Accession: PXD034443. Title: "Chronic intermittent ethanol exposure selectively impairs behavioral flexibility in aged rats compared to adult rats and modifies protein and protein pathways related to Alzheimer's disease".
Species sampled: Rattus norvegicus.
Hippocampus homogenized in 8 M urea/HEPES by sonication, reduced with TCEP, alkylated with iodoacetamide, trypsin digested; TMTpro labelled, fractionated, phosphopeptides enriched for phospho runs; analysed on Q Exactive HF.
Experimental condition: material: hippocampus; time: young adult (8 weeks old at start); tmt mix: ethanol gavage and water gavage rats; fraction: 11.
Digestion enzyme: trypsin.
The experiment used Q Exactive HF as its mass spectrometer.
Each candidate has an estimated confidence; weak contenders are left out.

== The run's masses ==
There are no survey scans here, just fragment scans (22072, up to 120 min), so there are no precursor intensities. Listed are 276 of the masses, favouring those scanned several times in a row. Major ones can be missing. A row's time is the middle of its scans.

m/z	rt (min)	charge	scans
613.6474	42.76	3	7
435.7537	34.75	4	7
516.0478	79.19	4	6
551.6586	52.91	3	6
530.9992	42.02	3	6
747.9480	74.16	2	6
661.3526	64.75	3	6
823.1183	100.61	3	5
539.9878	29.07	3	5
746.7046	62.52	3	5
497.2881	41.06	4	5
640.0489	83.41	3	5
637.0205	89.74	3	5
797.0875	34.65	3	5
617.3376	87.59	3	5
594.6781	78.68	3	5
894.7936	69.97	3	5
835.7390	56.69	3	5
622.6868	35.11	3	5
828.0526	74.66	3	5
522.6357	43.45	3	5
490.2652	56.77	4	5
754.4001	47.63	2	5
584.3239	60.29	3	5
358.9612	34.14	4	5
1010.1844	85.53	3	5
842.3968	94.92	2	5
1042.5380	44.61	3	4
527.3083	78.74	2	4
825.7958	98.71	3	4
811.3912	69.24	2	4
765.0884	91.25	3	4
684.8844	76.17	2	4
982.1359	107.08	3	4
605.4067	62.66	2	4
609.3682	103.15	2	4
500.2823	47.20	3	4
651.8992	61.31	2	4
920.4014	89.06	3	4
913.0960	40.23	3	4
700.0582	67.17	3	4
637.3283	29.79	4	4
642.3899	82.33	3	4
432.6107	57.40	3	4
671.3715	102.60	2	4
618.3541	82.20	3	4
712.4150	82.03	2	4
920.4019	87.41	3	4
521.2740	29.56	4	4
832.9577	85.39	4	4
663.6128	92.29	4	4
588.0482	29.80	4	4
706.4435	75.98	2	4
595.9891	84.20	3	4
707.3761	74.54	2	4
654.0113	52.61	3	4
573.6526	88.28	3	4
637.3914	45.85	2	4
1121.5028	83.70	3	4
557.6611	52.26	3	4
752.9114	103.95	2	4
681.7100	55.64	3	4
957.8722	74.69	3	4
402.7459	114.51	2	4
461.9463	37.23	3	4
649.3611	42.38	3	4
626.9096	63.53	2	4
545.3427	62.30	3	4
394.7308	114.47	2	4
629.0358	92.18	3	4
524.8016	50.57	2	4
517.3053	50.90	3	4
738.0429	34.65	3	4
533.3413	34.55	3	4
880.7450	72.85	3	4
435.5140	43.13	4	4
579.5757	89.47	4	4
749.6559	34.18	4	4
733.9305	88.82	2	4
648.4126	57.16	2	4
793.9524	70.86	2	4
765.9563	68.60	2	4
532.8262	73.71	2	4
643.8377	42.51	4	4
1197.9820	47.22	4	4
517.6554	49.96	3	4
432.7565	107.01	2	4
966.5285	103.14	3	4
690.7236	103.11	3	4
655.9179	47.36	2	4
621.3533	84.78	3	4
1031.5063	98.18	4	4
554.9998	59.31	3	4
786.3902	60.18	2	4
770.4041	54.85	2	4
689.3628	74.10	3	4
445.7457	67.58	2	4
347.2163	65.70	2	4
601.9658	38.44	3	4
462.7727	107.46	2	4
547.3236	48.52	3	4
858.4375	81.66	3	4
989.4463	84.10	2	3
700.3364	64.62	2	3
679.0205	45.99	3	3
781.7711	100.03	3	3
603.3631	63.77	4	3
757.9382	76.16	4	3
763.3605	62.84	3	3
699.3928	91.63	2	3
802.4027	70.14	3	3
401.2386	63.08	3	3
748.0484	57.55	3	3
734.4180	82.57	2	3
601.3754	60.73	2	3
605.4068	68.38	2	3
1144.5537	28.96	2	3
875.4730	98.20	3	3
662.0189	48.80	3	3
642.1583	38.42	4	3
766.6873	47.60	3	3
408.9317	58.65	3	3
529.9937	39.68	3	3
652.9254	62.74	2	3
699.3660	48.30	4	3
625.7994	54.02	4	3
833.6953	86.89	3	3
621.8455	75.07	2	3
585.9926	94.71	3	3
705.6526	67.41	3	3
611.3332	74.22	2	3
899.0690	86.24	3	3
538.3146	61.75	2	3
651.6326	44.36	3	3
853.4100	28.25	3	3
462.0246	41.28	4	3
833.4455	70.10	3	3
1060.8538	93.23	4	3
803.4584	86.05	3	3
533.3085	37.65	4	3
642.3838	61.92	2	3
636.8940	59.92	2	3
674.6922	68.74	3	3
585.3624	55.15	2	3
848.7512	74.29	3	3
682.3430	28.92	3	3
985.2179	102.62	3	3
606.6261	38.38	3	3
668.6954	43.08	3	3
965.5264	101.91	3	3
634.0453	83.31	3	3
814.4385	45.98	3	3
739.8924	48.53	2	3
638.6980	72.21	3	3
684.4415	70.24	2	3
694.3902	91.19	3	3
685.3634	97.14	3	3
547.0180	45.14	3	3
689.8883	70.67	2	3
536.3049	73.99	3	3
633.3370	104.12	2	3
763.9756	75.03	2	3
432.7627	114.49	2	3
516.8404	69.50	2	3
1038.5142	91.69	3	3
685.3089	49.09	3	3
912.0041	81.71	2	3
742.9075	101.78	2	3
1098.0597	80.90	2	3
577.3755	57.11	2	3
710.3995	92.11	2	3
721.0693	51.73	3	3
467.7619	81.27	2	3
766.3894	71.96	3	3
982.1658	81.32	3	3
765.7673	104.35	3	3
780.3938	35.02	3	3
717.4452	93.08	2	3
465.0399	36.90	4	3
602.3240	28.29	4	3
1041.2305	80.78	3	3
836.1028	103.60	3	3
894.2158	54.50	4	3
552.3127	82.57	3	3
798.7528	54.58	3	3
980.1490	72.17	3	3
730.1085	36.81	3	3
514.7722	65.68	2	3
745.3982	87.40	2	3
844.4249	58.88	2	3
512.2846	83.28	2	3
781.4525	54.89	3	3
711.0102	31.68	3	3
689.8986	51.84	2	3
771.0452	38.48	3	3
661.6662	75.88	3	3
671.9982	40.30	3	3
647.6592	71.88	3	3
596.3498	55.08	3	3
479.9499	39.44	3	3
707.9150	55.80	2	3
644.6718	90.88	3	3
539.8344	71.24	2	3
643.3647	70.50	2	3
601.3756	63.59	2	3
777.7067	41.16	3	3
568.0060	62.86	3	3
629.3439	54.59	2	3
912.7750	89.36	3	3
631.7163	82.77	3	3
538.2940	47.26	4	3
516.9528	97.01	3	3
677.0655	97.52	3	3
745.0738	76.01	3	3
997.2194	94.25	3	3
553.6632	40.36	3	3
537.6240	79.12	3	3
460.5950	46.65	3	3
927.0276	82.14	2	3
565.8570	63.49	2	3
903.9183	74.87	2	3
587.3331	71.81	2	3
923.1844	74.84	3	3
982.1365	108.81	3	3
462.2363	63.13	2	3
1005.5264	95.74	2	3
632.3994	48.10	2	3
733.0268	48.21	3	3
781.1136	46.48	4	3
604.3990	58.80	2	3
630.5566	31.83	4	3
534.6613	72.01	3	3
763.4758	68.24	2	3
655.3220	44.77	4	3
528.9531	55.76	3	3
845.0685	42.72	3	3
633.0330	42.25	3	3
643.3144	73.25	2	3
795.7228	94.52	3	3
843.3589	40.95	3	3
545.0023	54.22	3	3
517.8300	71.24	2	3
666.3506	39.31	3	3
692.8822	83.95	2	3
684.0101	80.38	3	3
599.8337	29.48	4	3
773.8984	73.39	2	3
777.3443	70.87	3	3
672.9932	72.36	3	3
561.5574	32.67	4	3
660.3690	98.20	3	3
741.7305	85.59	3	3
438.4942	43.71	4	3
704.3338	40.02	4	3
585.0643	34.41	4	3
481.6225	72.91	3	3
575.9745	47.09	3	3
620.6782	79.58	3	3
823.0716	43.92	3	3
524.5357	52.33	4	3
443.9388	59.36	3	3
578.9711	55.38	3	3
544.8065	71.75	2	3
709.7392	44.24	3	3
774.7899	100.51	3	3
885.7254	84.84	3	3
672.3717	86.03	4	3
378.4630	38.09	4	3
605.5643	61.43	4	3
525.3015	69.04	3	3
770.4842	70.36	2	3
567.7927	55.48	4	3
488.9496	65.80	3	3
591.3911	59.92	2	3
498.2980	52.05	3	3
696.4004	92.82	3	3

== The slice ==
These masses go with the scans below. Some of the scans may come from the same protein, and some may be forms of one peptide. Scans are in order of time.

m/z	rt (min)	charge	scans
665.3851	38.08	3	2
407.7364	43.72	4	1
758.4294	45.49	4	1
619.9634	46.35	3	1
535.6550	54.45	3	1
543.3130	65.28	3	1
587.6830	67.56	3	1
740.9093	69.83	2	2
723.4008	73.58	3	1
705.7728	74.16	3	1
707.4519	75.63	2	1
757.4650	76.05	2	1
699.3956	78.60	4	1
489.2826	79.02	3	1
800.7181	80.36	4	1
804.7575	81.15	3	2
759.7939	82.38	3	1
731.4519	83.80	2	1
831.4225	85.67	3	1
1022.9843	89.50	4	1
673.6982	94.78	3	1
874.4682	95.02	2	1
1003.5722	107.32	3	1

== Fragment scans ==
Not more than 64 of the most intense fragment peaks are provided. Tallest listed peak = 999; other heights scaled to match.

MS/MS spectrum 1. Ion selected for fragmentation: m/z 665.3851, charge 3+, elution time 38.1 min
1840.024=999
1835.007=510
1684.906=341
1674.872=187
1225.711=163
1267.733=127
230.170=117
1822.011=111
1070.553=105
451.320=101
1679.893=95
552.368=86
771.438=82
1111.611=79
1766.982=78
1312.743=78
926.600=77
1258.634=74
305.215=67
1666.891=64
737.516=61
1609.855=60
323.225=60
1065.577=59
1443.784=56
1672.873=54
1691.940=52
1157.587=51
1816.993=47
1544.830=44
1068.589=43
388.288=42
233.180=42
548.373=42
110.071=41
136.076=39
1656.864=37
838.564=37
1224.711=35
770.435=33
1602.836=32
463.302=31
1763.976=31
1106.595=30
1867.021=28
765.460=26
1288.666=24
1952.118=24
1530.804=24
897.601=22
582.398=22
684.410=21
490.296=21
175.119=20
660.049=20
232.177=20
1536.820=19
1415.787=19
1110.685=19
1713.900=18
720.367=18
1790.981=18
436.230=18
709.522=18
Assignments: 451.32 is y1 +K(+304.21) | 552.37 is y2 +T | 770.44 is y4 +SM | 737.52 is b1 +(+304.21)-K(+304.21) | 838.56 is b2 +T | 463.30 is b3^2 +S | 1224.71 is b6 +PSD | 709.52 is a1 | 897.60 is a3 | 305.22 is intact tag
Interpretation: (+304.21)-K(+304.21)TSPSDSMTK(+304.21) (prob. 90%)

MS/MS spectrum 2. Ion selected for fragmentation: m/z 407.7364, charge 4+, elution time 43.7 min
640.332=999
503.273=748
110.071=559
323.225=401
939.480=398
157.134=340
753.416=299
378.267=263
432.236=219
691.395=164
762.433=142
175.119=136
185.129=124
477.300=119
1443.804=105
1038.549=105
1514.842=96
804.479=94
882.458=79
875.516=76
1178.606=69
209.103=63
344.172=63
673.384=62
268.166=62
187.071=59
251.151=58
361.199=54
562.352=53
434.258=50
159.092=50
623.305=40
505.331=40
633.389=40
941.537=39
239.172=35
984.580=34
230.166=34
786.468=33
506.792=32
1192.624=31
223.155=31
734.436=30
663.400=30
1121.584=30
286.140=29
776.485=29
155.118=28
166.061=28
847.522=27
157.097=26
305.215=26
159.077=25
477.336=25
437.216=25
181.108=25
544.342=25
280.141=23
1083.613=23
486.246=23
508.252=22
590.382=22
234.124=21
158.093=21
Assignments: 175.12 is y1 +R | 361.20 is y2 +W | 432.24 is y3 +A | 503.27 is y4 +A | 640.33 is y5 +H | 753.42 is y6 +L | 882.46 is y7 +E | 939.48 is y8 +G | 1038.55 is y9 +V | 590.38 is b3 +(+304.21)-LAT | 875.52 is b6 +VGE | 158.09 is y1-17 | 344.17 is y2-17 | 486.25 is y4-17 | 623.31 is y5-17 | 1121.58 is y10-18 | 1192.62 is y11-18 | 847.52 is a6 | 157.10 is int. VG | 159.08 is int. GE-28 | 181.11 is int. HA-28 | 187.07 is int. GE | 209.10 is int. HA | 223.16 is int. LH-28 | 251.15 is int. LH | 280.14 is int. HAA | 286.14 is int. VGE | 437.22 is int. GELH | 110.07 is imm. H | 159.09 is imm. W | 305.22 is intact tag
Interpretation: (+304.21)-LATVGELHAAWR (prob. 99%)

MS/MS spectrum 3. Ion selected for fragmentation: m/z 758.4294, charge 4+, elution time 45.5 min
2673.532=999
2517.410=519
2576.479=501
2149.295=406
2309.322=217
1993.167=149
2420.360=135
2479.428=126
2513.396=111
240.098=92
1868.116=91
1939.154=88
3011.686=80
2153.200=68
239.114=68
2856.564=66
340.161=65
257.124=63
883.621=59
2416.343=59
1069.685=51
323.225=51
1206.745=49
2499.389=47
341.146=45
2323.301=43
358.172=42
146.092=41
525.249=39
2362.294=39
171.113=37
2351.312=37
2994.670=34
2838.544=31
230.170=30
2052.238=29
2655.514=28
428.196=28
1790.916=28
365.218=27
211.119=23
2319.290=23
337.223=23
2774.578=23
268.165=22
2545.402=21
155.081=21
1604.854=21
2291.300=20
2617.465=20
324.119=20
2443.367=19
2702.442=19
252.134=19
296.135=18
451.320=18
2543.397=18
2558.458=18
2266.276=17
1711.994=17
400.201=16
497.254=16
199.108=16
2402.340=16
Assignments: 451.32 is y1 +K(+304.21) | 883.62 is y2 +K(+304.21) | 1069.69 is y4 +AD | 1206.75 is y5 +H | 2351.31 is y17-18
Interpretation: (+304.21)-QQTPPGLC(+57.02)PLAGNSVHADK(+304.21)K(+304.21) (prob. 60%) / another sequence or form (prob. 40%)

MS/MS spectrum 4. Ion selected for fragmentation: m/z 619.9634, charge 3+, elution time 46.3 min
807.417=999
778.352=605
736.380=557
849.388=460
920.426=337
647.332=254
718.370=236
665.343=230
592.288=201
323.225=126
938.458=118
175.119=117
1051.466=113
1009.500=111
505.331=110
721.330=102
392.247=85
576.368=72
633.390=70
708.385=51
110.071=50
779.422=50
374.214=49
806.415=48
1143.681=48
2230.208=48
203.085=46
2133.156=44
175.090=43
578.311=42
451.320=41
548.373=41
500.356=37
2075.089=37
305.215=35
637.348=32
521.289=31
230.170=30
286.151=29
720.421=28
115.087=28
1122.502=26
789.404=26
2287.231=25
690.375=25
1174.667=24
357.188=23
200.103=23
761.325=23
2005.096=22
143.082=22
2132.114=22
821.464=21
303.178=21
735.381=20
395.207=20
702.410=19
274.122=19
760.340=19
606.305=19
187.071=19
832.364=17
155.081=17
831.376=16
Assignments: 175.12 is y1 +R | 303.18 is y2 +Q | 374.21 is y3 +A | 592.29 is y5 +SM | 721.33 is y6 +E | 778.35 is y7 +G | 849.39 is y8 +A | 920.43 is y9 +A | 1051.47 is y10 +M | 1122.50 is y11 +A | 392.25 is b1 +(+304.21)-S | 521.29 is b2 +E | 578.31 is b3 +G | 665.34 is b4 +S | 736.38 is b5 +A | 807.42 is b6 +A | 938.46 is b7 +M | 1009.50 is b8 +A | 286.15 is y2-17 | 357.19 is y3-17 | 760.34 is y7-18 | 761.33 is y7-17 | 831.38 is y8-18 | 832.36 is y8-17 | 647.33 is b4-18 | 718.37 is b5-18 | 789.40 is b6-18 | 637.35 is a4 | 708.39 is a5 | 779.42 is a6 | 115.09 is int. AA-28 | 143.08 is int. AA | 175.09 is int. AM-28 | 187.07 is int. EG | 200.10 is int. AQ | 203.09 is int. AM | 274.12 is int. AAM | 305.22 is intact tag
Interpretation: (+304.21)-SEGSAAMAAGESMAQR (prob. 99%)

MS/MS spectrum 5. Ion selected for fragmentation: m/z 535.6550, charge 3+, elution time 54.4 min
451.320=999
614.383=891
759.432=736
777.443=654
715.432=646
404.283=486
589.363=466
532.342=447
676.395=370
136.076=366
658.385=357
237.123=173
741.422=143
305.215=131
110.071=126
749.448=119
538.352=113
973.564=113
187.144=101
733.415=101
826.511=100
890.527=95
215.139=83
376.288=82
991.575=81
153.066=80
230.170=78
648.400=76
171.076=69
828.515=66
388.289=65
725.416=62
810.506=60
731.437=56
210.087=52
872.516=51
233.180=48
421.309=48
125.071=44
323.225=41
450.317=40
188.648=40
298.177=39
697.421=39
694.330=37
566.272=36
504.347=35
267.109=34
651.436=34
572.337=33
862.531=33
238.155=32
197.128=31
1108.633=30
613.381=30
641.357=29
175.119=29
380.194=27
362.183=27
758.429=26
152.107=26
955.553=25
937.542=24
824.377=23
Assignments: 451.32 is y1 +K(+304.21) | 614.38 is y2 +Y | 715.43 is y3 +T | 828.52 is y4 +L | 404.28 is b1 +(+304.21)-V | 532.34 is b2 +Q | 589.36 is b3 +G | 676.40 is b4 +S | 777.44 is b5 +T | 890.53 is b6 +L | 991.58 is b7 +T | 697.42 is y3-18 | 810.51 is y4-18 | 572.34 is b3-17 | 658.39 is b4-18 | 759.43 is b5-18 | 872.52 is b6-18 | 973.56 is b7-18 | 376.29 is a1 | 504.35 is a2 | 648.40 is a4 | 749.45 is a5 | 862.53 is a6 | 187.14 is int. TL-28 | 197.13 is int. TL-18 | 215.14 is int. TL | 136.08 is imm. Y | 305.22 is intact tag
Interpretation: (+304.21)-VQGSTLTYK(+304.21) (prob. 99%)

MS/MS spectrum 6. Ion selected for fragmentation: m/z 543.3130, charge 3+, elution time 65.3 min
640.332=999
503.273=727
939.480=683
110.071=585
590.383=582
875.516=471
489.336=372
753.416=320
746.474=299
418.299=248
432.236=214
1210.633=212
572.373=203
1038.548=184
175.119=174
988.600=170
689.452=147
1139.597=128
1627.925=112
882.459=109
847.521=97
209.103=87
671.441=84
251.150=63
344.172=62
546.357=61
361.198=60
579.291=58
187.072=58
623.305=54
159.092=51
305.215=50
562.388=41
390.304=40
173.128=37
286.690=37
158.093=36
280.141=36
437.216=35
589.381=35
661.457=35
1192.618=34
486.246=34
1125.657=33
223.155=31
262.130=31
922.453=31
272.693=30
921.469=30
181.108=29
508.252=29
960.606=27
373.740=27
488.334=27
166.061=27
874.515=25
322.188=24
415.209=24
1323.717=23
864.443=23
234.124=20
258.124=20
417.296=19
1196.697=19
The same neutral mass as scan 2, in a different charge state, but 22 min later. Shared peaks include scan 2's y2, y3, y4, y5, y6, y7, y8 and y9.
Assignments: 175.12 is y1 +R | 361.20 is y2 +W | 432.24 is y3 +A | 503.27 is y4 +A | 640.33 is y5 +H | 753.42 is y6 +L | 882.46 is y7 +E | 939.48 is y8 +G | 1038.55 is y9 +V | 1139.60 is y10 +T | 1210.63 is y11 +A | 418.30 is b1 +(+304.21)-L | 489.34 is b2 +A | 590.38 is b3 +T | 689.45 is b4 +V | 746.47 is b5 +G | 875.52 is b6 +E | 988.60 is b7 +L | 1125.66 is b8 +H | 1196.70 is b9 +A | 158.09 is y1-17 | 344.17 is y2-17 | 415.21 is y3-17 | 486.25 is y4-17 | 623.31 is y5-17 | 864.44 is y7-18 | 921.47 is y8-18 | 922.45 is y8-17 | 1192.62 is y11-18 | 572.37 is b3-18 | 671.44 is b4-18 | 390.30 is a1 | 562.39 is a3 | 661.46 is a4 | 847.52 is a6 | 960.61 is a7 | 1627.93 is p | 181.11 is int. HA-28 | 187.07 is int. GE | 209.10 is int. HA | 223.16 is int. LH-28 | 251.15 is int. LH | 258.12 is int. AW | 280.14 is int. HAA | 322.19 is int. LHA | 437.22 is int. GELH | 110.07 is imm. H | 159.09 is imm. W | 305.22 is intact tag
Interpretation: (+304.21)-LATVGELHAAWR (prob. 99%)

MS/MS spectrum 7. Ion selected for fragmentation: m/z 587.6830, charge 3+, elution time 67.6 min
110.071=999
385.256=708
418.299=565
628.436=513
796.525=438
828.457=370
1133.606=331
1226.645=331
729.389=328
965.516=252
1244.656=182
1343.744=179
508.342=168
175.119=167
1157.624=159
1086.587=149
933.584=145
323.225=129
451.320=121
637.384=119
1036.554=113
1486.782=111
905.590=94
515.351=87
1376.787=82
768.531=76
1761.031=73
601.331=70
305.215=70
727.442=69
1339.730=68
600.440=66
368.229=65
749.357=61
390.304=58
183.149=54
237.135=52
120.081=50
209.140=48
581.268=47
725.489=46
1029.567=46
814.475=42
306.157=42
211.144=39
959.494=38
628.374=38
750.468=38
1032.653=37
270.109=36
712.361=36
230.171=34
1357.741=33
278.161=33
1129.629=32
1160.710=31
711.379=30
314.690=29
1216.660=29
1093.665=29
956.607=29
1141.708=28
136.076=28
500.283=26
Assignments: 175.12 is y1 +R | 385.26 is y3 +PL | 500.28 is y4 +D | 601.33 is y5 +T | 729.39 is y6 +Q | 828.46 is y7 +V | 965.52 is y8 +H | 1036.55 is y9 +A | 1133.61 is y10 +P | 1343.74 is y12 +PL | 418.30 is b1 +(+304.21)-L | 515.35 is b2 +P | 628.44 is b3 +L | 725.49 is b4 +P | 796.53 is b5 +A | 933.58 is b6 +H | 1032.65 is b7 +V | 1160.71 is b8 +Q | 1376.79 is b10 +TD | 368.23 is y3-17 | 711.38 is y6-18 | 712.36 is y6-17 | 390.30 is a1 | 600.44 is a3 | 768.53 is a5 | 905.59 is a6 | 1761.03 is p | 183.15 is int. PL-28 | 209.14 is int. HV-28 | 211.14 is int. PL | 237.14 is int. HV | 306.16 is int. PAH | 110.07 is imm. H | 305.22 is intact tag
Interpretation: (+304.21)-LPLPAHVQTDPLR (prob. 99%)

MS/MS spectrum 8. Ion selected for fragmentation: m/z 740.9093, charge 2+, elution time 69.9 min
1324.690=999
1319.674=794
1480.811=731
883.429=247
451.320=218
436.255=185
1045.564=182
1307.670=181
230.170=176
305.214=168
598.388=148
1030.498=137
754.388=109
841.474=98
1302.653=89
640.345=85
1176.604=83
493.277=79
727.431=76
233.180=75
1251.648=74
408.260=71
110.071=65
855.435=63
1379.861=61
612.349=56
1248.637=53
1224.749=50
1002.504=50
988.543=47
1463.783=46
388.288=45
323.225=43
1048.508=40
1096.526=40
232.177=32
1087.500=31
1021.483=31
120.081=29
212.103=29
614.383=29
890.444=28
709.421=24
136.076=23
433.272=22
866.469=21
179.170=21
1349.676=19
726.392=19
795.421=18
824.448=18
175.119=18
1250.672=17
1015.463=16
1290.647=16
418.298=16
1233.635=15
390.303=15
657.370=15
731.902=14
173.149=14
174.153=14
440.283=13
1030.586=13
Assignments: 451.32 is y1 +K(+304.21) | 598.39 is y2 +F | 727.43 is y3 +E | 841.47 is y4 +N | 988.54 is y5 +F | 1045.56 is y6 +G | 436.26 is b1 +(+304.21)-M | 493.28 is b2 +G | 640.35 is b3 +F | 754.39 is b4 +N | 883.43 is b5 +E | 1030.50 is b6 +F | 709.42 is y3-18 | 824.45 is y4-17 | 408.26 is a1 | 612.35 is a3 | 726.39 is a4 | 855.44 is a5 | 1002.50 is a6 | 731.90 is p-18^2 | 1480.81 is p | 120.08 is imm. F | 305.21 is intact tag
Interpretation: (+304.21)-MGFNEFK(+304.21) (prob. 99%)

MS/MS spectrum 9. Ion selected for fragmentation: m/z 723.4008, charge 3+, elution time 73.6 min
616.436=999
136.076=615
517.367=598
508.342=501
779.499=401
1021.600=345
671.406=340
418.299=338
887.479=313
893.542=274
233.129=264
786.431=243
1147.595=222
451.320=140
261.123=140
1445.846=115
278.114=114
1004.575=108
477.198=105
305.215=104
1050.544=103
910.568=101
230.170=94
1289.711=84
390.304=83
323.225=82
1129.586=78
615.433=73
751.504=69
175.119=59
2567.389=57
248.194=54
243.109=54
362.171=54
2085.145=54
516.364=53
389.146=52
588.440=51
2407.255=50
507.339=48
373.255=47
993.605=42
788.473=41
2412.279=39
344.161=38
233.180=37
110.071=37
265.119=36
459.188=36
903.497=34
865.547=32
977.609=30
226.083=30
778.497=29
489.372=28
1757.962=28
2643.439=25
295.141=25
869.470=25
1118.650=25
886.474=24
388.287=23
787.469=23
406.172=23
Assignments: 451.32 is y1 +K(+304.21) | 508.34 is y2 +G | 671.41 is y3 +Y | 786.43 is y4 +D | 887.48 is y5 +T | 1050.54 is y6 +Y | 1147.60 is y7 +P | 418.30 is b1 +(+304.21)-I | 517.37 is b2 +V | 616.44 is b3 +V | 779.50 is b4 +Y | 893.54 is b5 +N | 1021.60 is b6 +Q | 1118.65 is b7 +P | 869.47 is y5-18 | 1129.59 is y7-18 | 1004.58 is b6-17 | 390.30 is a1 | 489.37 is a2 | 588.44 is a3 | 751.50 is a4 | 865.55 is a5 | 993.61 is a6 | 233.13 is int. PY-28 | 243.11 is int. NQ | 261.12 is int. PY | 265.12 is int. YT | 278.11 is int. YN | 344.16 is int. PYT-18 | 362.17 is int. PYT | 406.17 is int. YNQ | 477.20 is int. PYTD | 136.08 is imm. Y | 305.22 is intact tag
Interpretation: (+304.21)-IVVYNQPYTDYGK(+304.21) (prob. 99%)

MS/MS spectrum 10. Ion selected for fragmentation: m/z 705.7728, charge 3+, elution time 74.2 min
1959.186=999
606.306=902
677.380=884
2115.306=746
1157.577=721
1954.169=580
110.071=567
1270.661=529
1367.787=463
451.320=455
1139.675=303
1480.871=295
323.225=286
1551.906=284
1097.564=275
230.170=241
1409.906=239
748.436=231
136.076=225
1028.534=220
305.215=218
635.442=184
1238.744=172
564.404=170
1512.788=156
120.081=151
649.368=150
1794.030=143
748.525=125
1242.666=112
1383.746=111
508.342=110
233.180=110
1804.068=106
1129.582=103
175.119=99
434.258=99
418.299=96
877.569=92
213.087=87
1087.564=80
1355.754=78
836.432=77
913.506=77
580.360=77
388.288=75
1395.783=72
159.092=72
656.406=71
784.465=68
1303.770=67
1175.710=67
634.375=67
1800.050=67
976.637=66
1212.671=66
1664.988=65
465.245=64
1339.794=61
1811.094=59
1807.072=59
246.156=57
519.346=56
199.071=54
Assignments: 451.32 is y1 +K(+304.21) | 564.40 is y2 +L | 635.44 is y3 +A | 748.53 is y4 +L | 877.57 is y5 +E | 976.64 is y6 +V | 465.25 is b1 +(+304.21)-C(+57.02) | 1139.68 is b4 +K(+304.21)LE | 1238.74 is b5 +V | 1367.79 is b6 +E | 1480.87 is b7 +L | 1551.91 is b8 +A | 1664.99 is b9 +L | 1339.79 is a6 | 2115.31 is p | 305.22 is intact tag
Interpretation: (+304.21)-C(+57.02)K(+304.21)LEVELALK(+304.21) (prob. 99%)

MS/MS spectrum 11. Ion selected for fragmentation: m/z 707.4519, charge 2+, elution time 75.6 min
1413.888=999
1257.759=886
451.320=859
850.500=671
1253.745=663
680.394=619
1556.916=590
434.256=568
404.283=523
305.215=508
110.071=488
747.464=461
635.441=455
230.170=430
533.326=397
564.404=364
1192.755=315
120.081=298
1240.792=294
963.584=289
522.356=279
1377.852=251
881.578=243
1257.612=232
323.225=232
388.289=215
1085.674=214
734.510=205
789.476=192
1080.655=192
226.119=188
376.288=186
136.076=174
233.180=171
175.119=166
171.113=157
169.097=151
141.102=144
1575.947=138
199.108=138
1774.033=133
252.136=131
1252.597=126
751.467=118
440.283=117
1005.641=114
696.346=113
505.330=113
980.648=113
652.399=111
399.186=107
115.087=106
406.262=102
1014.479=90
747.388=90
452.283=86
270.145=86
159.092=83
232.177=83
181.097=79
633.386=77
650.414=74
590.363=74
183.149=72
Assignments: 451.32 is y1 +K(+304.21) | 564.40 is y2 +I | 635.44 is y3 +A | 734.51 is y4 +V | 881.58 is y5 +F | 980.65 is y6 +V | 434.26 is b1 +(+304.21)-E | 533.33 is b2 +V | 680.39 is b3 +F | 850.50 is b5 +VA | 963.58 is b6 +I | 406.26 is a1 | 505.33 is a2 | 652.40 is a3 | 1413.89 is p | 120.08 is imm. F | 305.22 is intact tag
Interpretation: (+304.21)-EVFVAIK(+304.21) (prob. 99%)

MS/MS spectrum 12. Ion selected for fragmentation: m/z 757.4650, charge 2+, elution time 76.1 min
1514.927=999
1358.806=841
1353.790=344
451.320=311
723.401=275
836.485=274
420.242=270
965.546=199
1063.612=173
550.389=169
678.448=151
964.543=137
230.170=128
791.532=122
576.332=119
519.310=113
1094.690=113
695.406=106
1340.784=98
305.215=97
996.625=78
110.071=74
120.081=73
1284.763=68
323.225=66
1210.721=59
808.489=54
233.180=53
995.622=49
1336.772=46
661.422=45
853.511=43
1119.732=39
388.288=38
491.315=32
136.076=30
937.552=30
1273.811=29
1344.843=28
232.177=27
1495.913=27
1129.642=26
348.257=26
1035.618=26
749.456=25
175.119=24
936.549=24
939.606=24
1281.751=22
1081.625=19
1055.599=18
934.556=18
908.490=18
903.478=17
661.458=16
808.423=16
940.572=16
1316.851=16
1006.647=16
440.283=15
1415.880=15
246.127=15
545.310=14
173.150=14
Assignments: 451.32 is y1 +K(+304.21) | 550.39 is y2 +V | 678.45 is y3 +Q | 791.53 is y4 +L | 995.62 is y6 +GF | 1094.69 is y7 +V | 420.24 is b1 +(+304.21)-D | 519.31 is b2 +V | 576.33 is b3 +G | 723.40 is b4 +F | 836.49 is b5 +L | 964.54 is b6 +Q | 1063.61 is b7 +V | 661.42 is y3-17 | 491.32 is a2 | 695.41 is a4 | 808.49 is a5 | 936.55 is a6 | 1035.62 is a7 | 120.08 is imm. F | 305.22 is intact tag
Interpretation: (+304.21)-DVGFLQVK(+304.21) (prob. 99%)

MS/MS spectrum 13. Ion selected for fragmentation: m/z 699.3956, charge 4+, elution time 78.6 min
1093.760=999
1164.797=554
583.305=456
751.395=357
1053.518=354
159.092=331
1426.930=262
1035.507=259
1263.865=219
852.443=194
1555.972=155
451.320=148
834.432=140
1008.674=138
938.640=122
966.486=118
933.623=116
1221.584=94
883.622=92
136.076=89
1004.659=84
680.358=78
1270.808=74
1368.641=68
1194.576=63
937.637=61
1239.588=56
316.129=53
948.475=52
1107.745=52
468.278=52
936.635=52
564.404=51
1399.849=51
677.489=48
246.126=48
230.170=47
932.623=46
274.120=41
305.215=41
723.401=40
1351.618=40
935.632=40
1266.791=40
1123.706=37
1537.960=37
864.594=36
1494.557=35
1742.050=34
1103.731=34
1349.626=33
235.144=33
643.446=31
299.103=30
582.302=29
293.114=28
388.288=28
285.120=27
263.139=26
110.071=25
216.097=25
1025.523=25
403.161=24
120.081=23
Assignments: 451.32 is y1 +K(+304.21) | 883.62 is y2 +K(+304.21) | 1093.76 is y4 +PL | 1164.80 is y5 +A | 1263.87 is y6 +V | 1426.93 is y7 +Y | 1555.97 is y8 +E | 1742.05 is y9 +W | 468.28 is b1 +(+304.21)-Y | 583.31 is b2 +D | 680.36 is b3 +P | 751.40 is b4 +A | 852.44 is b5 +T | 966.49 is b6 +N | 1053.52 is b7 +S | 1239.59 is b8 +W | 1368.64 is b9 +E | 1537.96 is y8-18 | 834.43 is b5-18 | 948.48 is b6-18 | 1035.51 is b7-18 | 1221.58 is b8-18 | 1351.62 is b9-17 | 723.40 is a4 | 1025.52 is a7 | 216.10 is int. TN | 235.14 is int. YV-28 | 246.13 is int. SW-28 | 263.14 is int. YV | 274.12 is int. SW | 293.11 is int. EY | 316.13 is int. WE | 403.16 is int. SWE | 643.45 is int. PLK(+304.21) | 136.08 is imm. Y | 159.09 is imm. W | 305.22 is intact tag
Interpretation: (+304.21)-YDPATNSWEYVAPLK(+304.21)K(+304.21) (prob. 99%)

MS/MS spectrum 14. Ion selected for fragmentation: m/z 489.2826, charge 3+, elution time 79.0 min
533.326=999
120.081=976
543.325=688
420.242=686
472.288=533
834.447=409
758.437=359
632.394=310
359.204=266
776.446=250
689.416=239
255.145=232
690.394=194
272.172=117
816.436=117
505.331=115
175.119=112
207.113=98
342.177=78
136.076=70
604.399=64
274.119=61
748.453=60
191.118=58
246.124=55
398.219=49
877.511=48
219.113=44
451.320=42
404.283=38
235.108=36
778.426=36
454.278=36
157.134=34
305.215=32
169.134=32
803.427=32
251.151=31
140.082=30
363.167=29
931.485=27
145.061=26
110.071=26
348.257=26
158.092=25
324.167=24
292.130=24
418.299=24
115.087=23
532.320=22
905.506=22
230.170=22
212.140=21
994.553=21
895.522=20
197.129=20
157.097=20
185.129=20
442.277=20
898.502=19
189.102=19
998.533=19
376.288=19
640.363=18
Assignments: 175.12 is y1 +R | 272.17 is y2 +P | 359.20 is y3 +S | 472.29 is y4 +L | 543.33 is y5 +A | 690.39 is y6 +F | 834.45 is y8 +GS | 420.24 is b1 +(+304.21)-D | 533.33 is b2 +L | 632.39 is b3 +V | 689.42 is b4 +G | 776.45 is b5 +S | 994.55 is b7 +FA | 158.09 is y1-17 | 255.15 is y2-17 | 342.18 is y3-17 | 454.28 is y4-18 | 816.44 is y8-18 | 758.44 is b5-18 | 905.51 is b6-18 | 505.33 is a2 | 604.40 is a3 | 748.45 is a5 | 145.06 is int. GS | 157.10 is int. VG | 157.13 is int. AL-28 | 185.13 is int. AL | 191.12 is int. FA-28 | 207.11 is int. SF-28 | 219.11 is int. FA | 235.11 is int. SF | 274.12 is int. GSF-18 | 292.13 is int. GSF | 363.17 is int. GSFA | 120.08 is imm. F | 305.22 is intact tag
Interpretation: (+304.21)-DLVGSFALSPR (prob. 99%)

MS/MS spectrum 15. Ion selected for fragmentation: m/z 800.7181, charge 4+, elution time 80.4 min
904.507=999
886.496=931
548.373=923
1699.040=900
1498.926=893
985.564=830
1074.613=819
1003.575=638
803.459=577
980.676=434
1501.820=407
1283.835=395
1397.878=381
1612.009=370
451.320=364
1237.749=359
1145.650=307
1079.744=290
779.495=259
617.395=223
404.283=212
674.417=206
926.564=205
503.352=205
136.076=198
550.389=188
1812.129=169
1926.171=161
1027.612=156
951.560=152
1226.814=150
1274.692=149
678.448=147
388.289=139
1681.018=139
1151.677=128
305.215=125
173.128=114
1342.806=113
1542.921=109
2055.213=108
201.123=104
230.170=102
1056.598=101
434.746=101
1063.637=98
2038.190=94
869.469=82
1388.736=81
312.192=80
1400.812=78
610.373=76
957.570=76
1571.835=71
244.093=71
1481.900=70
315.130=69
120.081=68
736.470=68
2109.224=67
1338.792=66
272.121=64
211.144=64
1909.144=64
Assignments: 451.32 is y1 +K(+304.21) | 548.37 is y2 +P | 980.68 is y3 +K(+304.21) | 1079.74 is y4 +V | 1226.81 is y5 +F | 1283.84 is y6 +G | 1397.88 is y7 +N | 1498.93 is y8 +T | 1612.01 is y9 +I | 1699.04 is y10 +S | 1812.13 is y11 +L | 1926.17 is y12 +N | 2055.21 is y13 +E | 1063.64 is y14^2 +A | 404.28 is b1 +(+304.21)-V | 503.35 is b2 +V | 617.40 is b3 +N | 674.42 is b4 +G | 803.46 is b5 +E | 904.51 is b6 +T | 1003.58 is b7 +V | 1074.61 is b8 +A | 1145.65 is b9 +A | 1274.69 is b10 +E | 1388.74 is b11 +N | 1501.82 is b12 +L | 1481.90 is y8-17 | 1681.02 is y10-18 | 1909.14 is y12-17 | 2038.19 is y13-17 | 2109.22 is y14-17 | 886.50 is b6-18 | 985.56 is b7-18 | 1056.60 is b8-18 | 1571.84 is b13-17 | 173.13 is int. TV-28 | 201.12 is int. TV | 244.09 is int. EN | 315.13 is int. AEN | 736.47 is int. GFVK(+304.21) | 120.08 is imm. F | 305.22 is intact tag
Interpretation: (+304.21)-VVNGETVAAENLSITNGFVK(+304.21)PK(+304.21) (prob. 99%)

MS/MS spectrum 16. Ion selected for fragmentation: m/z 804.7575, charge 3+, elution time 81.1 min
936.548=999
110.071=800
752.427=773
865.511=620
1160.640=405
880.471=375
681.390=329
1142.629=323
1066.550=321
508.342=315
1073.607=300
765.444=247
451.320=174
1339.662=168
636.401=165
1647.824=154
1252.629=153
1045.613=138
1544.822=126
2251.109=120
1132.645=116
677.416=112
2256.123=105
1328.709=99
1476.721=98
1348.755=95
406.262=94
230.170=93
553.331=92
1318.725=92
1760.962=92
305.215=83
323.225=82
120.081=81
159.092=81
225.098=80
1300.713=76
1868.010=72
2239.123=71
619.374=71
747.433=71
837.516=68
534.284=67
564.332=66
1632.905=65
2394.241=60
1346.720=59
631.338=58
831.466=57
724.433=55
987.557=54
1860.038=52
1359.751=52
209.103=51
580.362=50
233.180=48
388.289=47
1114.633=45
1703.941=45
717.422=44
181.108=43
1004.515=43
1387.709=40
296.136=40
Assignments: 451.32 is y1 +K(+304.21) | 508.34 is y2 +G | 636.40 is y3 +Q | 765.44 is y4 +E | 880.47 is y5 +D | 1066.55 is y6 +W | 1252.63 is y7 +W | 1339.66 is y8 +S | 1476.72 is y9 +H | 406.26 is b1 +(+304.21)-T | 553.33 is b2 +F | 681.39 is b3 +Q | 752.43 is b4 +A | 865.51 is b5 +L | 936.55 is b6 +A | 1073.61 is b7 +H | 1160.64 is b8 +S | 1346.72 is b9 +W | 1647.82 is b11 +WD | 619.37 is y3-17 | 747.43 is y4-18 | 1142.63 is b8-18 | 1328.71 is b9-18 | 724.43 is a4 | 837.52 is a5 | 1045.61 is a7 | 1132.65 is a8 | 1318.73 is a9 | 181.11 is int. AH-28 | 209.10 is int. AH | 225.10 is int. HS | 296.14 is int. AHS | 110.07 is imm. H | 120.08 is imm. F | 159.09 is imm. W | 305.22 is intact tag
Interpretation: (+304.21)-TFQALAHSWWDEQGK(+304.21) (prob. 99%)

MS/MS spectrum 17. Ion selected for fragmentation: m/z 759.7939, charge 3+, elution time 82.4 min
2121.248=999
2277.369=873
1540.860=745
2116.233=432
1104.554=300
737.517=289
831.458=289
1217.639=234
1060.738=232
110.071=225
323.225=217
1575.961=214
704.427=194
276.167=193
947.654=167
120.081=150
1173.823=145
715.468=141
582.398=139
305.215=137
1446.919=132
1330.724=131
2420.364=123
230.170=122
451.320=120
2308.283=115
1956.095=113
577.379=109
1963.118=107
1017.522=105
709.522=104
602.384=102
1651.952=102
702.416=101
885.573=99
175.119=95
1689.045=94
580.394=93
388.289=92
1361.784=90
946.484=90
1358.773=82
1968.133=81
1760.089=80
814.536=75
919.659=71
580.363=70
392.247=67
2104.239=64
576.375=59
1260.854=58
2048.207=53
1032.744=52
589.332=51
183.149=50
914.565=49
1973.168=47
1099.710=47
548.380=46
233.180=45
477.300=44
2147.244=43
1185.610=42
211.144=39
Assignments: 175.12 is y1 +R | 276.17 is y2 +T | 589.33 is y5 +ALE | 702.42 is y6 +L | 831.46 is y7 +E | 946.48 is y8 +D | 1017.52 is y9 +A | 1104.55 is y10 +S | 1217.64 is y11 +L | 1330.72 is y12 +L | 1540.86 is y14 +PL | 737.52 is b1 +(+304.21)-K(+304.21) | 947.65 is b3 +PL | 1060.74 is b4 +L | 1173.82 is b5 +L | 1260.85 is b6 +S | 1446.92 is b8 +AD | 1575.96 is b9 +E | 1689.05 is b10 +L | 1760.09 is b11 +A | 709.52 is a1 | 919.66 is a3 | 1032.74 is a4 | 2277.37 is p | 305.22 is intact tag
Interpretation: (+304.21)-K(+304.21)PLLLSADELALETR (prob. 99%)

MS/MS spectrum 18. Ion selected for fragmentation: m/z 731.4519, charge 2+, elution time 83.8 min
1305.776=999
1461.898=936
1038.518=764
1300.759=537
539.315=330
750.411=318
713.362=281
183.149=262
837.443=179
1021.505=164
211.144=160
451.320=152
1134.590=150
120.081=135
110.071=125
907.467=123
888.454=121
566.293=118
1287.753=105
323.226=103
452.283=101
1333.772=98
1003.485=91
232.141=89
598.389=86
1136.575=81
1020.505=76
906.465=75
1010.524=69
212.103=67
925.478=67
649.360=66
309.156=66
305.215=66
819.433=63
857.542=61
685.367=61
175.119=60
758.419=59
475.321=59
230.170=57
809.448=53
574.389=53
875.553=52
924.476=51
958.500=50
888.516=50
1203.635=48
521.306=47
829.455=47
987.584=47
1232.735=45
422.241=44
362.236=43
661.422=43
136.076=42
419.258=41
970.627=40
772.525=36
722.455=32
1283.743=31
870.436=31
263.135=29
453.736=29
Assignments: 175.12 is y1 +R | 232.14 is y2 +G | 888.52 is y8 | 987.58 is y9 +V | 362.24 is b1 +(+304.21)-G | 475.32 is b2 +I | 574.39 is b3 +V | 661.42 is b4 +S | 875.55 is b6 +IT | 857.54 is b6-18 | 970.63 is b7-18 | 1461.90 is p | 305.22 is intact tag
Interpretation: (+304.21)-GIVSITLIEGR (prob. 90%)

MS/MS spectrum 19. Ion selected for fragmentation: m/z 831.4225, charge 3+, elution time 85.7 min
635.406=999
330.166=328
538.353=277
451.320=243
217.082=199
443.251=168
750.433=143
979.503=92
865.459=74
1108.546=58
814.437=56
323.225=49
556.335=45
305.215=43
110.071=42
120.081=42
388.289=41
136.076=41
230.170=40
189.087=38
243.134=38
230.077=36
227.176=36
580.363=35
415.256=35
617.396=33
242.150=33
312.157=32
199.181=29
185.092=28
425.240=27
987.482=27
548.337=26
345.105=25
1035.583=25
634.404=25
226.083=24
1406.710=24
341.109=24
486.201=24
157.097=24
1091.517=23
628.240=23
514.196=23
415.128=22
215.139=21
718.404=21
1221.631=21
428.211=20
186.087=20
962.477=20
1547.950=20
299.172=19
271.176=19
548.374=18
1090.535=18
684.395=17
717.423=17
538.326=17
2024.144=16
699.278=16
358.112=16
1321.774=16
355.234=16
Assignments: none made
Interpretation: no peptide assigned

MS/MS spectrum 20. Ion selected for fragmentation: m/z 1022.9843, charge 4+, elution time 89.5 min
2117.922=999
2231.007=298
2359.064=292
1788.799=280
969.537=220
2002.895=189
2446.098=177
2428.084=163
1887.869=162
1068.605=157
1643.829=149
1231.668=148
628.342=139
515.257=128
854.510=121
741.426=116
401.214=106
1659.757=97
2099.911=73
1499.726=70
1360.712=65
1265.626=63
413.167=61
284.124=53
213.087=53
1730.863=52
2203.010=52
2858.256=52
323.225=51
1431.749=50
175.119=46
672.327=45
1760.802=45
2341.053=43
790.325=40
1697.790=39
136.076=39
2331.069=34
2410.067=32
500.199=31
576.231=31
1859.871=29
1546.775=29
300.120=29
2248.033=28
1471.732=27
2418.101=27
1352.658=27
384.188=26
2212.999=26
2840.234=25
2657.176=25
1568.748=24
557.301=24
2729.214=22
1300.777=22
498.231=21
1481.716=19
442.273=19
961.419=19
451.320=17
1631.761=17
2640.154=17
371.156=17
Assignments: none made
Interpretation: unknown

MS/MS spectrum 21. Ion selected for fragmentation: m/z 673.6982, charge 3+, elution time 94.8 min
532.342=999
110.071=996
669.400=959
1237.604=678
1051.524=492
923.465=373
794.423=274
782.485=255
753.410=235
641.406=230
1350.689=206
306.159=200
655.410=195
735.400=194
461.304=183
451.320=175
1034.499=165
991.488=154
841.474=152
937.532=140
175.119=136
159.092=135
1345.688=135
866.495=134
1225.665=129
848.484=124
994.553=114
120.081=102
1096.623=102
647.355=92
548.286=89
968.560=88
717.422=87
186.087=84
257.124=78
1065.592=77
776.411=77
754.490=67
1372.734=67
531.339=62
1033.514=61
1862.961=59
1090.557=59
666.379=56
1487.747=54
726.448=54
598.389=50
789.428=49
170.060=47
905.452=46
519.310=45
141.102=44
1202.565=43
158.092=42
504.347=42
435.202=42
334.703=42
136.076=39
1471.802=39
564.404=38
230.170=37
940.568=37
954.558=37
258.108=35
Assignments: 175.12 is y1 +R | 306.16 is y2 +M | 435.20 is y3 +E | 548.29 is y4 +L | 647.36 is y5 +V | 794.42 is y6 +F | 923.47 is y7 +E | 1051.52 is y8 +Q | 1237.60 is y9 +W | 1350.69 is y10 +L | 1487.75 is y11 +H | 461.30 is b2 +(+304.21)-GV | 532.34 is b3 +A | 669.40 is b4 +H | 782.49 is b5 +L | 968.56 is b6 +W | 1096.62 is b7 +Q | 1225.67 is b8 +E | 1372.73 is b9 +F | 1471.80 is b10 +V | 158.09 is y1-17 | 776.41 is y6-18 | 905.45 is y7-18 | 1033.51 is y8-18 | 1034.50 is y8-17 | 504.35 is a3 | 641.41 is a4 | 754.49 is a5 | 940.57 is a6 | 258.11 is int. QE | 110.07 is imm. H | 120.08 is imm. F | 159.09 is imm. W
Interpretation: (+304.21)-GVAHLWQEFVLEMR (prob. 99%)

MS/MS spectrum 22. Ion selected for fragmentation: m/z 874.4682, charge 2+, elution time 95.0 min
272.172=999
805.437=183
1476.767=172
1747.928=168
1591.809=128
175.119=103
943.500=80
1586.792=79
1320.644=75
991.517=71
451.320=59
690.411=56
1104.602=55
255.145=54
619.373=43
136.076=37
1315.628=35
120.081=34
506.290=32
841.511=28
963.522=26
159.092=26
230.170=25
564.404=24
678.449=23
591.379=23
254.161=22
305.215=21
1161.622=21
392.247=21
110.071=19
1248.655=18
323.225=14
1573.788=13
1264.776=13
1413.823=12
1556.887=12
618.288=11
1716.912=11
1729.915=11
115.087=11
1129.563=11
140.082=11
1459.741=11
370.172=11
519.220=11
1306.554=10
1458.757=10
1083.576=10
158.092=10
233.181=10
Assignments: 175.12 is y1 +R | 272.17 is y2 +P | 943.50 is y8 | 1129.56 is y10 +AD | 392.25 is b1 +(+304.21)-S | 506.29 is b2 +N | 619.37 is b3 +L | 690.41 is b4 +A | 805.44 is b5 +D | 991.52 is b6 +W | 1104.60 is b7 +L | 1161.62 is b8 +G | 1248.66 is b9 +S | 1476.77 is b11 +LD | 158.09 is y1-17 | 254.16 is y2-18 | 255.15 is y2-17 | 370.17 is y3-17 | 1458.76 is b11-18 | 1459.74 is b11-17 | 591.38 is a3 | 963.52 is a6 | 1747.93 is p | 159.09 is imm. W | 305.22 is intact tag
Interpretation: (+304.21)-SNLADWLGSLDPR (prob. 99%)

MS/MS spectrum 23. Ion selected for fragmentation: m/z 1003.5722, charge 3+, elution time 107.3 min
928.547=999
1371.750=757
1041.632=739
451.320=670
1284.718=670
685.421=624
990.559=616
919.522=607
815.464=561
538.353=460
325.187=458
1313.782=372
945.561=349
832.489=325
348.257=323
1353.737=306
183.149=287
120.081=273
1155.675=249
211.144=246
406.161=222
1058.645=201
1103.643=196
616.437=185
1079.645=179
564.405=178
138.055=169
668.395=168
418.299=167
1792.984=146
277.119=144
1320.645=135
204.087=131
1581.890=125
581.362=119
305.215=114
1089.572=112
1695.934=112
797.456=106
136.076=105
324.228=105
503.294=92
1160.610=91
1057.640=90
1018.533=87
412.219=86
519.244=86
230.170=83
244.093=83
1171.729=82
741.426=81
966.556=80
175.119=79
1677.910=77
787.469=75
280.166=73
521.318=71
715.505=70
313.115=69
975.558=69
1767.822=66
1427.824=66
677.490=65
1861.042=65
Assignments: 451.32 is y1 +K(+304.21) | 538.35 is y2 +S | 685.42 is y3 +F | 832.49 is y4 +F | 919.52 is y5 +S | 990.56 is y6 +A | 1103.64 is y7 +L | 1313.78 is y9 +PL | 1427.82 is y10 +N | 418.30 is b1 +(+304.21)-L | 581.36 is b2 +Y | 668.40 is b3 +S | 815.46 is b4 +F | 928.55 is b5 +L | 1041.63 is b6 +L | 1155.68 is b7 +N | 1284.72 is b8 +E | 1371.75 is b9 +S | 1581.89 is b11 +PL | 1695.93 is b12 +N | 1792.98 is b13 +P | 797.46 is b4-18 | 1353.74 is b9-18 | 1677.91 is b12-18 | 787.47 is a4 | 183.15 is int. PL-28 | 211.14 is int. PL | 244.09 is int. NE | 324.23 is int. PLL | 325.19 is int. PLN | 412.22 is int. SPLN | 120.08 is imm. F | 136.08 is imm. Y | 305.22 is intact tag
Interpretation: (+304.21)-LYSFLLNESPLNPLLASFFSK(+304.21) (prob. 99%)

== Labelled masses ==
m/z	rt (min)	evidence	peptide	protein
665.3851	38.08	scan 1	(+304.21)-K(+304.21)TSPSDSMTK(+304.21)	Rab3gap1
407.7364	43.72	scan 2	(+304.21)-LATVGELHAAWR	Vcan
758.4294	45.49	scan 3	(+304.21)-QQTPPGLC(+57.02)PLAGNSVHADK(+304.21)K(+304.21) (uncertain)	Rexo2, if the peptide is right
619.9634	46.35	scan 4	(+304.21)-SEGSAAMAAGESMAQR	Rexo2
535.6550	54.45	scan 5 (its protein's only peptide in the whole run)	(+304.21)-VQGSTLTYK(+304.21)	Aamdc (rests on one peptide)
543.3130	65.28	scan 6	(+304.21)-LATVGELHAAWR	Vcan
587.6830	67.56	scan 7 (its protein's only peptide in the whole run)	(+304.21)-LPLPAHVQTDPLR	Tlcd1 (rests on one peptide)
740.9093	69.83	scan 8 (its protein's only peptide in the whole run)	(+304.21)-MGFNEFK(+304.21)	Gca (rests on one peptide)
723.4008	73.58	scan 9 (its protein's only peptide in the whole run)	(+304.21)-IVVYNQPYTDYGK(+304.21)	Cpq (rests on one peptide)
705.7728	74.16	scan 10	(+304.21)-C(+57.02)K(+304.21)LEVELALK(+304.21)	Rb1cc1
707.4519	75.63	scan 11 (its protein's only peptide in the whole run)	(+304.21)-EVFVAIK(+304.21)	Ephb3 (rests on one peptide)
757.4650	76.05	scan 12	(+304.21)-DVGFLQVK(+304.21)	Mctp1
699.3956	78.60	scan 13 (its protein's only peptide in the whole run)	(+304.21)-YDPATNSWEYVAPLK(+304.21)K(+304.21)	Klhl22 (rests on one peptide)
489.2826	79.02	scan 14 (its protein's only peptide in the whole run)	(+304.21)-DLVGSFALSPR	Sirt3 (rests on one peptide)
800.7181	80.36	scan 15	(+304.21)-VVNGETVAAENLSITNGFVK(+304.21)PK(+304.21)	Castor2
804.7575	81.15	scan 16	(+304.21)-TFQALAHSWWDEQGK(+304.21)	Coq3
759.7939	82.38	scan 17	(+304.21)-K(+304.21)PLLLSADELALETR	Mfsd4a
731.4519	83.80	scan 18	(+304.21)-GIVSITLIEGR	Mctp1
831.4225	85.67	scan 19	unknown	-
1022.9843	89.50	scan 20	unknown	-
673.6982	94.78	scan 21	(+304.21)-GVAHLWQEFVLEMR	Rab3gap1
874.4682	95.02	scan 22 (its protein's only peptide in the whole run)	(+304.21)-SNLADWLGSLDPR	Sarm1 (rests on one peptide)
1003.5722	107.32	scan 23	(+304.21)-LYSFLLNESPLNPLLASFFSK(+304.21)	Ppp6r3

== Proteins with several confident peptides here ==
- Scans 1 and 21: 2 peptides of Rab3 GTPase-activating protein catalytic subunit (Fragments) (Rab3gap1, P69735). These scans cover residues 269-282 and 328-337 of its 775 residues.
- Scans 12 and 18: 2 peptides of Multiple C2 and transmembrane domain-containing protein 1 (Mctp1, D4ABL6). These scans cover residues 417-427 and 571-578 of its 946 residues.